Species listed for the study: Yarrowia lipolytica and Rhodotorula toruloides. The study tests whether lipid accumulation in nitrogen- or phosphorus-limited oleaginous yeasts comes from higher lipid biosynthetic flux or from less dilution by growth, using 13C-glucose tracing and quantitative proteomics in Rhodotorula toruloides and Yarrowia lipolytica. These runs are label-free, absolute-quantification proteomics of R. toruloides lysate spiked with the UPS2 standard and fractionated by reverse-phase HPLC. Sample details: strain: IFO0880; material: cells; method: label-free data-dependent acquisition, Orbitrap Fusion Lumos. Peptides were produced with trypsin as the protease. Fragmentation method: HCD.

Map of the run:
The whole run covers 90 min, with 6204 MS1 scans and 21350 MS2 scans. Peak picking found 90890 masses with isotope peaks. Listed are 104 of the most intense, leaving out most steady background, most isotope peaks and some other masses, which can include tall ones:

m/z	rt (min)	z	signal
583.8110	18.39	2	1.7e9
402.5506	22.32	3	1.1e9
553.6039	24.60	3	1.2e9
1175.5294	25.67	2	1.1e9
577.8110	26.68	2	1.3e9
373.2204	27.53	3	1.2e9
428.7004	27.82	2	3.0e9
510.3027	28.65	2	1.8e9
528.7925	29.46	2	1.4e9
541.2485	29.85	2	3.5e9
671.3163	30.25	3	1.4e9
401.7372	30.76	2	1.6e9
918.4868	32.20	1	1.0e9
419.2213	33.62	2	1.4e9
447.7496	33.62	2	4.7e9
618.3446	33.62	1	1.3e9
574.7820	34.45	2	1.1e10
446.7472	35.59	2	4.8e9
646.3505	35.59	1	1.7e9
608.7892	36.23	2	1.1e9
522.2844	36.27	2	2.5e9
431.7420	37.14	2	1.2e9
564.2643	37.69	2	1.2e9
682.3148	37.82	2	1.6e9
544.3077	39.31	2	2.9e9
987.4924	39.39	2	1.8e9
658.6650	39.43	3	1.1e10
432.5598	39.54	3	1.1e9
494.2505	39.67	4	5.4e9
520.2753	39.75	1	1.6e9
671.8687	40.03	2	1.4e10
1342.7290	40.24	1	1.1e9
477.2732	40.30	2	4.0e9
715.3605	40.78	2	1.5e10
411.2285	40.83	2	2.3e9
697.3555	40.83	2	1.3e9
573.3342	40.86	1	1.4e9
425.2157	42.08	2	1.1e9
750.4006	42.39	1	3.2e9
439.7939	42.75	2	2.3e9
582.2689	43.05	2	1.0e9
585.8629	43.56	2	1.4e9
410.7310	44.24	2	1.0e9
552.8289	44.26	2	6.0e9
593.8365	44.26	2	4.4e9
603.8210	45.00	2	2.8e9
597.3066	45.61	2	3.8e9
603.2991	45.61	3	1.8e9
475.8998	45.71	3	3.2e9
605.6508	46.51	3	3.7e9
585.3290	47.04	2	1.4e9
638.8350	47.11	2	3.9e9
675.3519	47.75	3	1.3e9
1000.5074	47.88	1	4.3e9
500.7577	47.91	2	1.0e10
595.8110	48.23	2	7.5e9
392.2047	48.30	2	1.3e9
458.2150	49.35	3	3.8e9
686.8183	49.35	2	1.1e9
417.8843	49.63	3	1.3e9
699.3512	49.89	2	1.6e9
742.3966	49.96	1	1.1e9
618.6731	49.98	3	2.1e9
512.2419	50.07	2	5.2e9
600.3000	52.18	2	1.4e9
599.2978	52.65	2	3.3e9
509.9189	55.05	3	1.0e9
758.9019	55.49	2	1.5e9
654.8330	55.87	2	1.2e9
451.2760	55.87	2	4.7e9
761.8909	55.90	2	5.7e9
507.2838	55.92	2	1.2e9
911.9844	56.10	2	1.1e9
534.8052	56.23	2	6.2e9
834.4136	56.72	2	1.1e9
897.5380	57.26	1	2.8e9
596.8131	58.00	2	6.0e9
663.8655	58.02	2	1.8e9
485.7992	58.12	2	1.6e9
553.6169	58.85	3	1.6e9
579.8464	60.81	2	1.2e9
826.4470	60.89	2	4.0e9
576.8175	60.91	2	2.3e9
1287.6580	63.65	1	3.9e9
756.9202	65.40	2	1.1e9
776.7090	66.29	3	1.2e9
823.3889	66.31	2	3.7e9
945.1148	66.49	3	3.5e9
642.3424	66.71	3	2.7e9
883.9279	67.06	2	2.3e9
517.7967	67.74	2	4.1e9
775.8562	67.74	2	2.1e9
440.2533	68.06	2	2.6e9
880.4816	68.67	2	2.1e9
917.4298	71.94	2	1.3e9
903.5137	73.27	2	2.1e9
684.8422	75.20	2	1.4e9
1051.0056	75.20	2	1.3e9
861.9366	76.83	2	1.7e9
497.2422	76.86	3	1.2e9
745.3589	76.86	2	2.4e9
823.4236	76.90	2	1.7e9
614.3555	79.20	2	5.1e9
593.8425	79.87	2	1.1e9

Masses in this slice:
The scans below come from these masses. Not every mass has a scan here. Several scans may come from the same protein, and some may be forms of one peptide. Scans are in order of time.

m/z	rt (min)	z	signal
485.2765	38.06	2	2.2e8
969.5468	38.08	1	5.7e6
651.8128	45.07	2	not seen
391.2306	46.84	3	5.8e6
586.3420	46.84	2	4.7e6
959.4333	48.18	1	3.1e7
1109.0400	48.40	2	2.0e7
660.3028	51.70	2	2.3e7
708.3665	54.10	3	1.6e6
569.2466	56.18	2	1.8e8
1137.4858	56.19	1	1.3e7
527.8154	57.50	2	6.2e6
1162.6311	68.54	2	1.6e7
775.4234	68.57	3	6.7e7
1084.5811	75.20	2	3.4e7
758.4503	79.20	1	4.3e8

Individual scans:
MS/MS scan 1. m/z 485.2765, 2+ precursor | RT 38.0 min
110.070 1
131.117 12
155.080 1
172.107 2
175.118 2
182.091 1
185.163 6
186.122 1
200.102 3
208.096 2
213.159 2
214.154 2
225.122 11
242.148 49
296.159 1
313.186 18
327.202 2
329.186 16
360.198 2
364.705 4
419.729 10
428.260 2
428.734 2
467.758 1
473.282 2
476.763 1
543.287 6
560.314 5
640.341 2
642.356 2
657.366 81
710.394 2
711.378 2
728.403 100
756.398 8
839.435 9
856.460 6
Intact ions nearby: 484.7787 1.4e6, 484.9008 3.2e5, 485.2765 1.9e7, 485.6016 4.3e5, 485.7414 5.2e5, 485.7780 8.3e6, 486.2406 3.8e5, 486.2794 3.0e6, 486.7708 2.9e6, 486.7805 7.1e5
Proposed sequence: IQAPSLNAR 0.99
Source protein: gluconokinase (RHTO0S_04e00210g, A0A061AUM4)
Annotated peaks:
110.070 1 none
131.117 12 none
155.080 1 none
172.107 2 int QA-CO
175.118 2 y1
182.091 1 none
185.163 6 none
186.122 1 none
200.102 3 int QA
208.096 2 none
213.159 2 none
214.154 2 a2
225.122 11 b2-NH3
242.148 49 b2
296.159 1 b3-NH3
313.186 18 b3
327.202 2 none
329.186 16 y6^2+
360.198 2 y3
364.705 4 y7^2+
419.729 10 y8-H2O^2+
428.260 2 none
428.734 2 y8^2+
467.758 1 none
473.282 2 y4
476.763 1 precursor-NH3^2+
543.287 6 y5-NH3
560.314 5 y5
640.341 2 y6-NH3
642.356 2 none
657.366 81 y6
710.394 2 y7-H2O
711.378 2 y7-NH3
728.403 100 y7
756.398 8 none
839.435 9 y8-NH3
856.460 6 y8

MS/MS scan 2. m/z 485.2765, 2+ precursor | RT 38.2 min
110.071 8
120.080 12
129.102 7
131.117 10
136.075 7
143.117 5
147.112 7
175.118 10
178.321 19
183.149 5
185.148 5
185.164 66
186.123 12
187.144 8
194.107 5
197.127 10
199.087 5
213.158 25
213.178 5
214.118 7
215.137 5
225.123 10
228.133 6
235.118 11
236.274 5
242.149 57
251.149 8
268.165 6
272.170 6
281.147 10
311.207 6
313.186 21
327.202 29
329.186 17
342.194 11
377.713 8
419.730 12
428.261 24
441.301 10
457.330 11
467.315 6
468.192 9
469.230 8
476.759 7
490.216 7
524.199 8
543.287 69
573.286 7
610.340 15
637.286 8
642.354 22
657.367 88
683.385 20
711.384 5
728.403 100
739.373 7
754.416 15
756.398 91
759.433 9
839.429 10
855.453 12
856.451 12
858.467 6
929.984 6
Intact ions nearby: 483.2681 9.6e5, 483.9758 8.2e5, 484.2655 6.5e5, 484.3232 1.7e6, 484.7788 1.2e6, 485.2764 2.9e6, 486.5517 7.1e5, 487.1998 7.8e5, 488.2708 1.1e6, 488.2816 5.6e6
Same precursor as scan 1 and at about the same time. Recurring here: that scan's b2, b3, y1, y6, y6^2+ and y7.
Proposed sequence: IQAPSLNAR 0.90
Source protein: gluconokinase (RHTO0S_04e00210g, A0A061AUM4)
Annotated peaks:
110.071 8 none
120.080 12 none
129.102 7 none
131.117 10 none
136.075 7 none
143.117 5 none
147.112 7 none
175.118 10 y1
178.321 19 none
183.149 5 none
185.148 5 none
185.164 66 none
186.123 12 none
187.144 8 none
194.107 5 none
197.127 10 none
199.087 5 none
213.158 25 none
213.178 5 none
214.118 7 none
215.137 5 none
225.123 10 b2-NH3
228.133 6 none
235.118 11 none
236.274 5 none
242.149 57 b2
251.149 8 none
268.165 6 none
272.170 6 none
281.147 10 none
311.207 6 none
313.186 21 b3
327.202 29 none
329.186 17 y6^2+
342.194 11 none
377.713 8 none
419.730 12 y8-H2O^2+
428.261 24 none
441.301 10 none
457.330 11 none
467.315 6 none
468.192 9 none
469.230 8 none
476.759 7 precursor-NH3^2+
490.216 7 none
524.199 8 none
543.287 69 y5-NH3
573.286 7 none
610.340 15 none
637.286 8 none
642.354 22 none
657.367 88 y6
683.385 20 none
711.384 5 y7-NH3
728.403 100 y7
739.373 7 none
754.416 15 none
756.398 91 none
759.433 9 none
839.429 10 y8-NH3
855.453 12 none
856.451 12 none
858.467 6 none
929.984 6 none

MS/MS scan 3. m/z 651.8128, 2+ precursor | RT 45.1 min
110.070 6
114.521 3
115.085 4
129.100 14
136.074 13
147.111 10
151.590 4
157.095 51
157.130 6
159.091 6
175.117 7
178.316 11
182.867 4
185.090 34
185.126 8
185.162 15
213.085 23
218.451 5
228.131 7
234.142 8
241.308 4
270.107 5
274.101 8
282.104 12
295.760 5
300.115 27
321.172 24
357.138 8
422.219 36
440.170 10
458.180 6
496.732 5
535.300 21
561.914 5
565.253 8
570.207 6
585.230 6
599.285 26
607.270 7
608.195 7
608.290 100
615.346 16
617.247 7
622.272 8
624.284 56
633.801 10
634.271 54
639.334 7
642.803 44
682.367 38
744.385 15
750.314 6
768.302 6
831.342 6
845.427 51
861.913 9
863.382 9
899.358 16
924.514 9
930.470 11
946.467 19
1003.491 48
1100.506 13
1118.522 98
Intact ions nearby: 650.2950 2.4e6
Proposed sequence: SPDGTYFITSSK 0.99
Source protein: Eukaryotic translation initiation factor 3 subunit I (TIF34, A0A511KMB4)
Annotated peaks:
110.070 6 none
114.521 3 none
115.085 4 none
129.100 14 y1-H2O
136.074 13 immonium Y
147.111 10 y1
151.590 4 none
157.095 51 a2
157.130 6 none
159.091 6 none
175.117 7 none
178.316 11 none
182.867 4 none
185.090 34 b2
185.126 8 none
185.162 15 none
213.085 23 int PD
218.451 5 none
228.131 7 none
234.142 8 y2
241.308 4 none
270.107 5 int PDG
274.101 8 int DGT
282.104 12 b3-H2O
295.760 5 none
300.115 27 b3
321.172 24 y3
357.138 8 b4
422.219 36 y4
440.170 10 b5-H2O
458.180 6 b5
496.732 5 none
535.300 21 y5
561.914 5 none
565.253 8 none
570.207 6 none
585.230 6 none
599.285 26 y11-H2O^2+
607.270 7 none
608.195 7 none
608.290 100 y11^2+
615.346 16 none
617.247 7 none
622.272 8 none
624.284 56 none
633.801 10 none
634.271 54 none
639.334 7 none
642.803 44 precursor-H2O^2+
682.367 38 y6
744.385 15 none
750.314 6 none
768.302 6 b7
831.342 6 none
845.427 51 y7
861.913 9 none
863.382 9 b8-H2O
899.358 16 none
924.514 9 none
930.470 11 none
946.467 19 y8
1003.491 48 y9
1100.506 13 y10-H2O
1118.522 98 y10

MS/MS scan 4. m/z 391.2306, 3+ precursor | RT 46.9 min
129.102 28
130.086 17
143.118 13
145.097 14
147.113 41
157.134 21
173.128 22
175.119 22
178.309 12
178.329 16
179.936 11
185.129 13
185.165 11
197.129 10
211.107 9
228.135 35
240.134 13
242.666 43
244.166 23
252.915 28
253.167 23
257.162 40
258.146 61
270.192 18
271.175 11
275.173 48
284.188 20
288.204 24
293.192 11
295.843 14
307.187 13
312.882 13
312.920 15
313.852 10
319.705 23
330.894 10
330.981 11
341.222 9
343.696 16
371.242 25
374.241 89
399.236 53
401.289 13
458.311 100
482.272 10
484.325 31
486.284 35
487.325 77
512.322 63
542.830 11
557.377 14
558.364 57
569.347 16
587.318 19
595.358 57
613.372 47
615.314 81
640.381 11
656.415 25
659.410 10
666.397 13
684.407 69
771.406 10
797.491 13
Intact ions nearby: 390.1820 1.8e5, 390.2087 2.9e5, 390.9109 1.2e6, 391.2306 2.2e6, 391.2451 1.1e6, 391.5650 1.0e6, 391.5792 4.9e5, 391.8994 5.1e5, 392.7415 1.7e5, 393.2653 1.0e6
Proposed sequence: SLREEVGLLR 0.98
Source protein: RNA helicase (FGENESH: predicted gene_6.329, A0A0K3CK05)
Annotated peaks:
129.102 28 none
130.086 17 none
143.118 13 none
145.097 14 none
147.113 41 none
157.134 21 none
173.128 22 a2
175.119 22 y1
178.309 12 none
178.329 16 none
179.936 11 none
185.129 13 none
185.165 11 none
197.129 10 none
211.107 9 none
228.135 35 none
240.134 13 none
242.666 43 none
244.166 23 none
252.915 28 none
253.167 23 none
257.162 40 none
258.146 61 none
270.192 18 none
271.175 11 y2-NH3
275.173 48 none
284.188 20 none
288.204 24 y2
293.192 11 none
295.843 14 none
307.187 13 none
312.882 13 none
312.920 15 none
313.852 10 none
319.705 23 none
330.894 10 none
330.981 11 none
341.222 9 none
343.696 16 none
371.242 25 none
374.241 89 none
399.236 53 y7-H2O^2+
401.289 13 y3
458.311 100 y4
482.272 10 none
484.325 31 none
486.284 35 y8^2+
487.325 77 none
512.322 63 none
542.830 11 y9^2+
557.377 14 y5
558.364 57 none
569.347 16 none
587.318 19 a5
595.358 57 none
613.372 47 none
615.314 81 b5
640.381 11 none
656.415 25 none
659.410 10 none
666.397 13 none
684.407 69 none
771.406 10 b7
797.491 13 none
Probably co-isolated: IRELTALVQK, charge 3, m/z 390.91; its peaks: 147.113 y1, 270.192 b2, 275.173 y2, 374.241 y3, 487.325 y4, 512.322 b4, 558.364 y5, 613.372 b5, 659.410 y6, 684.407 b6, 797.491 b7

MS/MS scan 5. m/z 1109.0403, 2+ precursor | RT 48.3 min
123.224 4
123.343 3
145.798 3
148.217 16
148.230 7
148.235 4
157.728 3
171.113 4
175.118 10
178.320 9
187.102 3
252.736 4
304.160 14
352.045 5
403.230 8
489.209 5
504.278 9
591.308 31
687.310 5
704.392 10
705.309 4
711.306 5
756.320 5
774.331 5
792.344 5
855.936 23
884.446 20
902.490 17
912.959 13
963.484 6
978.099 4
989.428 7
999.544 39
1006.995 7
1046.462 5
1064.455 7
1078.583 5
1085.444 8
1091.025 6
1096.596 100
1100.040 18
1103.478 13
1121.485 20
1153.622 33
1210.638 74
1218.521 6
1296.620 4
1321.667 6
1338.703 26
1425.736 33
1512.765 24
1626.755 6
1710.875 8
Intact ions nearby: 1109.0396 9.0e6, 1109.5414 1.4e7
Proposed sequence: FGSTGGPTSSQGGPPPTLSTVER 0.99
Source protein: RNA helicase (FGENESH: predicted gene_6.329, A0A0K3CK05)
Annotated peaks:
123.224 4 none
123.343 3 none
145.798 3 none
148.217 16 none
148.230 7 none
148.235 4 none
157.728 3 none
171.113 4 none
175.118 10 y1
178.320 9 none
187.102 3 none
252.736 4 none
304.160 14 y2
352.045 5 none
403.230 8 y3
489.209 5 b6-H2O
504.278 9 y4
591.308 31 y5
687.310 5 b8-H2O
704.392 10 y6
705.309 4 b8
711.306 5 none
756.320 5 none
774.331 5 b9-H2O
792.344 5 b9
855.936 23 y17^2+
884.446 20 y18^2+
902.490 17 y8
912.959 13 y19^2+
963.484 6 y20^2+
978.099 4 none
989.428 7 b11-H2O
999.544 39 y9
1006.995 7 y21^2+
1046.462 5 b12-H2O
1064.455 7 b12
1078.583 5 y10-H2O
1085.444 8 none
1091.025 6 none
1096.596 100 y10
1100.040 18 precursor-H2O^2+
1103.478 13 b13-H2O
1121.485 20 b13
1153.622 33 y11
1210.638 74 y12
1218.521 6 b14
1296.620 4 none
1321.667 6 y13-NH3
1338.703 26 y13
1425.736 33 y14
1512.765 24 y15
1626.755 6 b18
1710.875 8 y17

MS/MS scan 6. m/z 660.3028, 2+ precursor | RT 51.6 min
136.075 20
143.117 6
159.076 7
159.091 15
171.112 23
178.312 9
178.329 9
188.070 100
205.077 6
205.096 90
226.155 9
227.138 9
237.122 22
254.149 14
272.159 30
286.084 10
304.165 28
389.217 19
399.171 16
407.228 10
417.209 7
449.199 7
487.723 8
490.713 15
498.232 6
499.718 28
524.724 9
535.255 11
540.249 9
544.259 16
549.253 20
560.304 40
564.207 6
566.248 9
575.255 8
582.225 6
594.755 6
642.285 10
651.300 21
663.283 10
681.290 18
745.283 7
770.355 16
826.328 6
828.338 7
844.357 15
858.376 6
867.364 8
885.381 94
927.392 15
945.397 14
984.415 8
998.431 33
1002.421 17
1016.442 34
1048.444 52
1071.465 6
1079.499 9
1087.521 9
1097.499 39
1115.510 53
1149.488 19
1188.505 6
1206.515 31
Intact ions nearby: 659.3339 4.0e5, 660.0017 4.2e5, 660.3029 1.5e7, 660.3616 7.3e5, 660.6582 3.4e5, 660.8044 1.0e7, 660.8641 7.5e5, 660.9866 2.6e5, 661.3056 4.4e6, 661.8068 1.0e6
Proposed sequence: LGTYDGHNGTVW 0.99
Source protein: Eukaryotic translation initiation factor 3 subunit I (TIF34, A0A511KMB4)
Annotated peaks:
136.075 20 immonium Y
143.117 6 a2
159.076 7 int GT
159.091 15 immonium W
171.112 23 b2
178.312 9 none
178.329 9 none
188.070 100 none
205.077 6 none
205.096 90 y1
226.155 9 none
227.138 9 none
237.122 22 none
254.149 14 b3-H2O
272.159 30 b3
286.084 10 none
304.165 28 y2
389.217 19 none
399.171 16 none
407.228 10 none
417.209 7 b4-H2O
449.199 7 b9-H2O^2+
487.723 8 none
490.713 15 none
498.232 6 none
499.718 28 b10-H2O^2+
524.724 9 y9^2+
535.255 11 none
540.249 9 none
544.259 16 none
549.253 20 b11-H2O^2+
560.304 40 none
564.207 6 none
566.248 9 y10-H2O^2+
575.255 8 y10^2+
582.225 6 none
594.755 6 y11-H2O^2+
642.285 10 none
651.300 21 precursor-H2O^2+
663.283 10 none
681.290 18 none
745.283 7 none
770.355 16 y7
826.328 6 none
828.338 7 none
844.357 15 none
858.376 6 b8
867.364 8 y8-H2O
885.381 94 y8
927.392 15 none
945.397 14 none
984.415 8 none
998.431 33 b10-H2O
1002.421 17 none
1016.442 34 b10
1048.444 52 y9
1071.465 6 none
1079.499 9 none
1087.521 9 none
1097.499 39 b11-H2O
1115.510 53 b11
1149.488 19 y10
1188.505 6 y11-H2O
1206.515 31 y11

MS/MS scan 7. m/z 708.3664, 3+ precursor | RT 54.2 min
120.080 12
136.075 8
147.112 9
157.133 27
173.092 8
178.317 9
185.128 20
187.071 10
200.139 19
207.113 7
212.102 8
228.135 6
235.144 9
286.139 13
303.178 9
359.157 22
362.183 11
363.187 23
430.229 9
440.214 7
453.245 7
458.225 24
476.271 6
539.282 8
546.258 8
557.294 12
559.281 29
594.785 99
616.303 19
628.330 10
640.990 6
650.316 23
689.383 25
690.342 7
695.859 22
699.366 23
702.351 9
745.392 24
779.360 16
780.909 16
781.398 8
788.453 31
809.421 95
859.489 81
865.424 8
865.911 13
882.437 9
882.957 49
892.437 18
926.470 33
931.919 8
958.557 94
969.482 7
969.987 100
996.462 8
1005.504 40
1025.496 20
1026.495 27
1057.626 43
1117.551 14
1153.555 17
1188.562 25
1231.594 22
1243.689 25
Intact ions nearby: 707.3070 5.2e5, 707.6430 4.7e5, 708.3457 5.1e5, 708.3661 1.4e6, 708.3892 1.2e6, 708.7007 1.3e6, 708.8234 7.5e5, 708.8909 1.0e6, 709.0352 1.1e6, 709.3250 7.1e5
Proposed sequence: LASSFGAVSSARPYPSLEQR 0.99
Source protein: RNA helicase (FGENESH: predicted gene_6.329, A0A0K3CK05)
Annotated peaks:
120.080 12 immonium F
136.075 8 immonium Y
147.112 9 none
157.133 27 a2
173.092 8 none
178.317 9 none
185.128 20 b2
187.071 10 none
200.139 19 none
207.113 7 none
212.102 8 none
228.135 6 int GAV
235.144 9 none
286.139 13 none
303.178 9 y2
359.157 22 none
362.183 11 none
363.187 23 none
430.229 9 none
440.214 7 none
453.245 7 none
458.225 24 int SLEQ
476.271 6 none
539.282 8 none
546.258 8 none
557.294 12 none
559.281 29 b12-NH3^2+
594.785 99 none
616.303 19 none
628.330 10 none
640.990 6 none
650.316 23 none
689.383 25 none
690.342 7 none
695.859 22 y12^2+
699.366 23 none
702.351 9 none
745.392 24 y13^2+
779.360 16 none
780.909 16 y14^2+
781.398 8 none
788.453 31 none
809.421 95 y15^2+
859.489 81 none
865.424 8 none
865.911 13 none
882.437 9 none
882.957 49 y16^2+
892.437 18 none
926.470 33 y17^2+
931.919 8 none
958.557 94 none
969.482 7 none
969.987 100 y18^2+
996.462 8 none
1005.504 40 y19^2+
1025.496 20 none
1026.495 27 none
1057.626 43 none
1117.551 14 none
1153.555 17 none
1188.562 25 none
1231.594 22 none
1243.689 25 none

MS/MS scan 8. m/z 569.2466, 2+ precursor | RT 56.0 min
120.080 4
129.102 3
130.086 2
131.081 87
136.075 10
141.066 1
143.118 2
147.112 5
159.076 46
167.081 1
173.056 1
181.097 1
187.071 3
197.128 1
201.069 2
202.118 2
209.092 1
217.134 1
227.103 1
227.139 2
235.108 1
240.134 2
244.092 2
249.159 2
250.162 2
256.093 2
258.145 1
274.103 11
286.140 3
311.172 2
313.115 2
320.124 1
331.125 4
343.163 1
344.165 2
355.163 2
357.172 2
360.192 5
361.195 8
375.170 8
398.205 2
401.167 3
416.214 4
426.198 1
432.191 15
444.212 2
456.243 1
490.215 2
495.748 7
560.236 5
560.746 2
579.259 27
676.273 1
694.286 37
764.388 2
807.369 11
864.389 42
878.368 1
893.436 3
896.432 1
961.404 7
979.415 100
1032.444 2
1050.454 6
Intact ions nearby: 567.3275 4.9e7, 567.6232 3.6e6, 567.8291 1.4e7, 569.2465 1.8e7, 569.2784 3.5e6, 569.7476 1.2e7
Proposed sequence: SADGLDFGC[Nethylmaleimide]K 0.99
Source protein: Uncharacterized protein (AAT19DRAFT_11520, A0A2S9ZX16)
Annotated peaks:
120.080 4 immonium F
129.102 3 y1-H2O
130.086 2 y1-NH3
131.081 87 a2
136.075 10 none
141.066 1 b2-H2O
143.118 2 none
147.112 5 y1
159.076 46 b2
167.081 1 none
173.056 1 int DG
181.097 1 none
187.071 3 int AD
197.128 1 none
201.069 2 none
202.118 2 none
209.092 1 none
217.134 1 none
227.103 1 none
227.139 2 none
235.108 1 none
240.134 2 none
244.092 2 int ADG
249.159 2 none
250.162 2 none
256.093 2 b3-H2O
258.145 1 none
274.103 11 b3
286.140 3 int DGL
311.172 2 none
313.115 2 b4-H2O
320.124 1 int DFG
331.125 4 b4
343.163 1 none
344.165 2 none
355.163 2 none
357.172 2 none
360.192 5 none
361.195 8 none
375.170 8 y2
398.205 2 none
401.167 3 int DGLD
416.214 4 a5
426.198 1 b5-H2O
432.191 15 y3
444.212 2 b5
456.243 1 none
490.215 2 y8^2+
495.748 7 none
560.236 5 precursor-H2O^2+
560.746 2 none
579.259 27 y4
676.273 1 y5-H2O
694.286 37 y5
764.388 2 none
807.369 11 y6
864.389 42 y7
878.368 1 none
893.436 3 none
896.432 1 none
961.404 7 y8-H2O
979.415 100 y8
1032.444 2 y9-H2O
1050.454 6 y9

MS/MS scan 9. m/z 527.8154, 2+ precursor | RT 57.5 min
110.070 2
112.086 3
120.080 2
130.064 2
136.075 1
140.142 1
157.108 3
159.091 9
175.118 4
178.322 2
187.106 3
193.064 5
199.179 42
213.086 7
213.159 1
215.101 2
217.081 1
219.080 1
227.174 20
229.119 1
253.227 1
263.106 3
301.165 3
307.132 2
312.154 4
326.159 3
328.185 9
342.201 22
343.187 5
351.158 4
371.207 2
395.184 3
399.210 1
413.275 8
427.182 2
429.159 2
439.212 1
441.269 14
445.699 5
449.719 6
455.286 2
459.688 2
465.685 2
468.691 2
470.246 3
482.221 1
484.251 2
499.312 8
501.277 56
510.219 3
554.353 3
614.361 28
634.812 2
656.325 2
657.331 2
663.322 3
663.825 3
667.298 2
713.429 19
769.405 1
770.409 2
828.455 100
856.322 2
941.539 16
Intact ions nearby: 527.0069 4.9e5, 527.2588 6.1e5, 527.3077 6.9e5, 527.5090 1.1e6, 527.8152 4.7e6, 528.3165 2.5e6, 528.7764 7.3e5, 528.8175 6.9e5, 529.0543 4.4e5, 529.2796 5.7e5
Proposed sequence: ILDVLPQTR 0.99
Source protein: RNA helicase (FGENESH: predicted gene_6.329, A0A0K3CK05)
Annotated peaks:
110.070 2 none
112.086 3 immonium R-NH3
120.080 2 none
130.064 2 none
136.075 1 none
140.142 1 none
157.108 3 y1-H2O
159.091 9 none
175.118 4 y1
178.322 2 none
187.106 3 int DV-CO
193.064 5 none
199.179 42 a2
213.086 7 none
213.159 1 int VL
215.101 2 int DV
217.081 1 none
219.080 1 none
227.174 20 b2
229.119 1 int LD
253.227 1 none
263.106 3 none
301.165 3 none
307.132 2 none
312.154 4 none
326.159 3 none
328.185 9 int LDV
342.201 22 b3
343.187 5 none
351.158 4 none
371.207 2 none
395.184 3 none
399.210 1 none
413.275 8 a4
427.182 2 none
429.159 2 none
439.212 1 none
441.269 14 b4
445.699 5 none
449.719 6 none
455.286 2 none
459.688 2 none
465.685 2 none
468.691 2 none
470.246 3 none
482.221 1 none
484.251 2 y4-NH3
499.312 8 none
501.277 56 y4
510.219 3 none
554.353 3 b5
614.361 28 y5
634.812 2 none
656.325 2 none
657.331 2 none
663.322 3 none
663.825 3 none
667.298 2 none
713.429 19 y6
769.405 1 none
770.409 2 none
828.455 100 y7
856.322 2 none
941.539 16 y8

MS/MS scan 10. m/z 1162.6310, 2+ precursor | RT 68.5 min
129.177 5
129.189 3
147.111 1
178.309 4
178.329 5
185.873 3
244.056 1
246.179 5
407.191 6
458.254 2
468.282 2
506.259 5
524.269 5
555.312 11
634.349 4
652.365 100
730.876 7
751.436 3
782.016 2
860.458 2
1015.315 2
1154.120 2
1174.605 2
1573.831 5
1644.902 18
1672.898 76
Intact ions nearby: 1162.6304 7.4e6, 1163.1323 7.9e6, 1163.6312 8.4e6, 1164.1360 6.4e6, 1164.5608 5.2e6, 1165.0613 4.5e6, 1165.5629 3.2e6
Proposed sequence: RAYLEQVQSVSQALVPPPDVK 0.90
Source protein: Uncharacterized protein (AAT19DRAFT_11520, A0A2S9ZX16)
Annotated peaks:
129.177 5 none
129.189 3 none
147.111 1 y1
178.309 4 none
178.329 5 none
185.873 3 none
244.056 1 none
246.179 5 y2
407.191 6 int PPPD
458.254 2 y4
468.282 2 none
506.259 5 int PPPDV
524.269 5 none
555.312 11 y5
634.349 4 y6-H2O
652.365 100 y6
730.876 7 b13^2+
751.436 3 y7
782.016 2 none
860.458 2 b7
1015.315 2 none
1154.120 2 precursor-NH3^2+
1174.605 2 b10
1573.831 5 b14
1644.902 18 a15
1672.898 76 b15

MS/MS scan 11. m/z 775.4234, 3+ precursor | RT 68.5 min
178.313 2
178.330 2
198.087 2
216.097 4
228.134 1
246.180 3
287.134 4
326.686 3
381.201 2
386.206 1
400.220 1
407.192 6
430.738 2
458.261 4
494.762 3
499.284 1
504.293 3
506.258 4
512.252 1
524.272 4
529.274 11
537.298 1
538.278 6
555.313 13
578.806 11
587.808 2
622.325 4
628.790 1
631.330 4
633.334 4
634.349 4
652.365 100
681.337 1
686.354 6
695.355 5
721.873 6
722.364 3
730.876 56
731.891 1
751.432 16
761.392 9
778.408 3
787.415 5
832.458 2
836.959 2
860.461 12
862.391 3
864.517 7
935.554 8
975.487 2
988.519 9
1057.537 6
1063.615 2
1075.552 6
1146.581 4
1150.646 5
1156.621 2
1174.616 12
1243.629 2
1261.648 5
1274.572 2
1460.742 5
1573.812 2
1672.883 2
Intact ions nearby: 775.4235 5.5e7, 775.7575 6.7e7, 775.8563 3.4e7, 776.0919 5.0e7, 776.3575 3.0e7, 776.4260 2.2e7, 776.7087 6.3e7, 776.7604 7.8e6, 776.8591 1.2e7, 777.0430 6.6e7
The same neutral mass as scan 10, at another charge and at about the same time. Recurring here: scan 10's b13^2+, b14, b15, y2, y4, y5, y6 and y7.
Proposed sequence: RAYLEQVQSVSQALVPPPDVK 0.99
Source protein: Uncharacterized protein (AAT19DRAFT_11520, A0A2S9ZX16)
Annotated peaks:
178.313 2 none
178.330 2 none
198.087 2 int QS-H2O
216.097 4 int QS
228.134 1 int QV
246.180 3 y2
287.134 4 int SQA
326.686 3 y6^2+
381.201 2 b6^2+
386.206 1 none
400.220 1 int SQAL
407.192 6 int PPPD
430.738 2 b7^2+
458.261 4 y4
494.762 3 b8^2+
499.284 1 none
504.293 3 b4
506.258 4 int PPPDV
512.252 1 none
524.272 4 none
529.274 11 b9-H2O^2+
537.298 1 y5-H2O
538.278 6 b9^2+
555.313 13 y5
578.806 11 b10-H2O^2+
587.808 2 b10^2+
622.325 4 b11-H2O^2+
628.790 1 none
631.330 4 b11^2+
633.334 4 b5
634.349 4 y6-H2O
652.365 100 y6
681.337 1 none
686.354 6 b12-H2O^2+
695.355 5 b12^2+
721.873 6 b13-H2O^2+
722.364 3 b13-NH3^2+
730.876 56 b13^2+
731.891 1 none
751.432 16 y7
761.392 9 b6
778.408 3 b14-H2O^2+
787.415 5 b14^2+
832.458 2 none
836.959 2 b15^2+
860.461 12 b7
862.391 3 none
864.517 7 y8
935.554 8 y9
975.487 2 none
988.519 9 b8
1057.537 6 b9-H2O
1063.615 2 y10
1075.552 6 b9
1146.581 4 none
1150.646 5 y11
1156.621 2 b10-H2O
1174.616 12 b10
1243.629 2 b11-H2O
1261.648 5 b11
1274.572 2 none
1460.742 5 b13
1573.812 2 b14
1672.883 2 b15

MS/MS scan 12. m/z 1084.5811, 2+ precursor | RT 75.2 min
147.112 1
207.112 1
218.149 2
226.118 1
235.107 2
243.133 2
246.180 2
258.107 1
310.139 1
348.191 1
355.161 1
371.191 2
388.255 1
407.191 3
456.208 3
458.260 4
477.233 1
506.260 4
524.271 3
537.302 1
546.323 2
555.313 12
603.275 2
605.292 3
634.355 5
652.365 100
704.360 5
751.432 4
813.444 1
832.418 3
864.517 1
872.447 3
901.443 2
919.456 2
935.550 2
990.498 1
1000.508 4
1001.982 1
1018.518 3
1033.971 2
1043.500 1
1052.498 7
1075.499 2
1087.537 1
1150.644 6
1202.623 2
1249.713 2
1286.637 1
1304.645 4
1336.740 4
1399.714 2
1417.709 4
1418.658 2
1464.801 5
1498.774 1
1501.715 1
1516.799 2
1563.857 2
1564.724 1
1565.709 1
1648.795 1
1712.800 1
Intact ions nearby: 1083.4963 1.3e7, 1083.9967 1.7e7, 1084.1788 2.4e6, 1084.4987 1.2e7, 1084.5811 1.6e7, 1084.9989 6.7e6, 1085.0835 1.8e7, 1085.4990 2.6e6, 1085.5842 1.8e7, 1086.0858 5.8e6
Relative to scan 10, the neutral mass is about 156.10 Da lighter. Recurring here: that scan's y1, y2, y4, y5, y6 and y7. Shifted by that mass: that scan's b7 to 704.360 (b6 here), b10 to 1018.518 (b9 here), b15 to 1516.799 (b14 here).
Proposed sequence: AYLEQVQSVSQALVPPPDVK 0.99
Source protein: Uncharacterized protein (AAT19DRAFT_11520, A0A2S9ZX16)
Annotated peaks:
147.112 1 y1
207.112 1 a2
218.149 2 none
226.118 1 none
235.107 2 b2
243.133 2 int LE
246.180 2 y2
258.107 1 int EQ
310.139 1 int PPD
348.191 1 b3
355.161 1 none
371.191 2 int LEQ
388.255 1 none
407.191 3 int PPPD
456.208 3 none
458.260 4 y4
477.233 1 b4
506.260 4 int PPPDV
524.271 3 none
537.302 1 y5-H2O
546.323 2 none
555.313 12 y5
603.275 2 none
605.292 3 b5
634.355 5 y6-H2O
652.365 100 y6
704.360 5 b6
751.432 4 y7
813.444 1 none
832.418 3 b7
864.517 1 y8
872.447 3 none
901.443 2 b8-H2O
919.456 2 b8
935.550 2 y9
990.498 1 none
1000.508 4 b9-H2O
1001.982 1 none
1018.518 3 b9
1033.971 2 none
1043.500 1 none
1052.498 7 none
1075.499 2 none
1087.537 1 b10-H2O
1150.644 6 y11
1202.623 2 none
1249.713 2 y12
1286.637 1 b12-H2O
1304.645 4 b12
1336.740 4 y13
1399.714 2 b13-H2O
1417.709 4 none
1418.658 2 none
1464.801 5 y14
1498.774 1 b14-H2O
1501.715 1 none
1516.799 2 b14
1563.857 2 y15
1564.724 1 none
1565.709 1 none
1648.795 1 none
1712.800 1 none
Probably co-isolated: TPQEFFTDFM[Oxidation]M[Oxidation]GGVSAAVAK, charge 2, m/z 1083.50; its peaks: 218.149 y2, 388.255 y4, 456.208 b4, 546.323 y6, 603.275 b5

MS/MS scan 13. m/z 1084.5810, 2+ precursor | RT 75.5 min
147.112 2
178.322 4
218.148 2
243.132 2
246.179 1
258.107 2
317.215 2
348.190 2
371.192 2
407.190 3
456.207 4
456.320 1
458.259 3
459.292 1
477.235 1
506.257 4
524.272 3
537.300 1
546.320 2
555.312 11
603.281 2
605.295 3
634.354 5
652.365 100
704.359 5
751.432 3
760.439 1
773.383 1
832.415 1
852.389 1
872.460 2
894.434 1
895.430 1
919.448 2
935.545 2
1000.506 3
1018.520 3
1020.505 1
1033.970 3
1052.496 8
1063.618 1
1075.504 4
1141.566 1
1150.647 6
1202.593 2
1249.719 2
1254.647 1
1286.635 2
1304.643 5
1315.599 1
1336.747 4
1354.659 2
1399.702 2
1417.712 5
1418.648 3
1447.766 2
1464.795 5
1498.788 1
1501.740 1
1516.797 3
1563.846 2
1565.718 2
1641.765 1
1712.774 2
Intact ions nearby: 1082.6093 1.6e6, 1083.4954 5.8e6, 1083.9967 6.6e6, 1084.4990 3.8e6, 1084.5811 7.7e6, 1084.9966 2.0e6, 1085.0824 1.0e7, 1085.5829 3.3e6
The same precursor as scan 12 and at about the same time. Recurring here: that scan's y6, y7, y9, y11, y12, y13, y14 and y15.
Proposed sequence: AYLEQVQSVSQALVPPPDVK 0.99
Source protein: Uncharacterized protein (AAT19DRAFT_11520, A0A2S9ZX16)
Annotated peaks:
147.112 2 y1
178.322 4 none
218.148 2 none
243.132 2 int LE
246.179 1 y2
258.107 2 int EQ
317.215 2 none
348.190 2 b3
371.192 2 int LEQ
407.190 3 int PPPD
456.207 4 none
456.320 1 none
458.259 3 y4
459.292 1 none
477.235 1 b4
506.257 4 int PPPDV
524.272 3 none
537.300 1 y5-H2O
546.320 2 none
555.312 11 y5
603.281 2 none
605.295 3 b5
634.354 5 y6-H2O
652.365 100 y6
704.359 5 b6
751.432 3 y7
760.439 1 none
773.383 1 none
832.415 1 b7
852.389 1 none
872.460 2 none
894.434 1 none
895.430 1 none
919.448 2 b8
935.545 2 y9
1000.506 3 b9-H2O
1018.520 3 b9
1020.505 1 none
1033.970 3 none
1052.496 8 none
1063.618 1 y10
1075.504 4 none
1141.566 1 none
1150.647 6 y11
1202.593 2 none
1249.719 2 y12
1254.647 1 none
1286.635 2 b12-H2O
1304.643 5 b12
1315.599 1 none
1336.747 4 y13
1354.659 2 none
1399.702 2 b13-H2O
1417.712 5 b13
1418.648 3 none
1447.766 2 y14-NH3
1464.795 5 y14
1498.788 1 b14-H2O
1501.740 1 none
1516.797 3 b14
1563.846 2 y15
1565.718 2 none
1641.765 1 none
1712.774 2 none
Probably co-isolated: TPQEFFTDFM[Oxidation]M[Oxidation]GGVSAAVAK, charge 2, m/z 1083.50; its peaks: 218.148 y2, 317.215 y3, 456.207 b4, 459.292 y5, 546.320 y6, 1315.599 y13

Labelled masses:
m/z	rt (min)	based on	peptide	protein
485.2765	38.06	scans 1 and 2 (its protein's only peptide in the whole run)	IQAPSLNAR	gluconokinase (A0A061AUM4) (rests on one peptide)
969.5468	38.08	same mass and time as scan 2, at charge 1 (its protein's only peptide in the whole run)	IQAPSLNAR	gluconokinase (A0A061AUM4) (rests on one peptide)
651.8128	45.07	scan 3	SPDGTYFITSSK	TIF34
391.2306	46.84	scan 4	SLREEVGLLR	RNA helicase (A0A0K3CK05)
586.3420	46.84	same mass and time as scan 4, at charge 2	SLREEVGLLR	RNA helicase (A0A0K3CK05)
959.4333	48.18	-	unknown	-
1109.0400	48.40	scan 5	FGSTGGPTSSQGGPPPTLSTVER	RNA helicase (A0A0K3CK05)
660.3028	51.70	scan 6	LGTYDGHNGTVW	TIF34
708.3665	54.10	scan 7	LASSFGAVSSARPYPSLEQR	RNA helicase (A0A0K3CK05)
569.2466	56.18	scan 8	SADGLDFGC[Nethylmaleimide]K	Uncharacterized protein (A0A2S9ZX16)
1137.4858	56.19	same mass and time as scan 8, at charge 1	SADGLDFGC[Nethylmaleimide]K	Uncharacterized protein (A0A2S9ZX16)
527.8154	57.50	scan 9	ILDVLPQTR	RNA helicase (A0A0K3CK05)
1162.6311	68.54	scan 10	RAYLEQVQSVSQALVPPPDVK	Uncharacterized protein (A0A2S9ZX16)
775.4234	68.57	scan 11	RAYLEQVQSVSQALVPPPDVK	Uncharacterized protein (A0A2S9ZX16)
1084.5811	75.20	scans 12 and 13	AYLEQVQSVSQALVPPPDVK	Uncharacterized protein (A0A2S9ZX16)
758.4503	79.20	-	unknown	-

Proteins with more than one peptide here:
- Scans 3 and 6: 2 peptides of Eukaryotic translation initiation factor 3 subunit I (TIF34, A0A511KMB4). These scans cover residues 45-56 and 200-211 of its 345 residues.
- Scans 4, 5, 7 and 9: 4 peptides of RNA helicase (FGENESH: predicted gene_6.329, A0A0K3CK05). These scans cover residues 62-81, 185-193, 301-310 and 799-821 of its 1057 residues.
- Scans 8, 10, 11, 12 and 13: 3 peptides of Uncharacterized protein (AAT19DRAFT_11520, A0A2S9ZX16). These scans cover residues 84-104 and 110-119 of its 123 residues.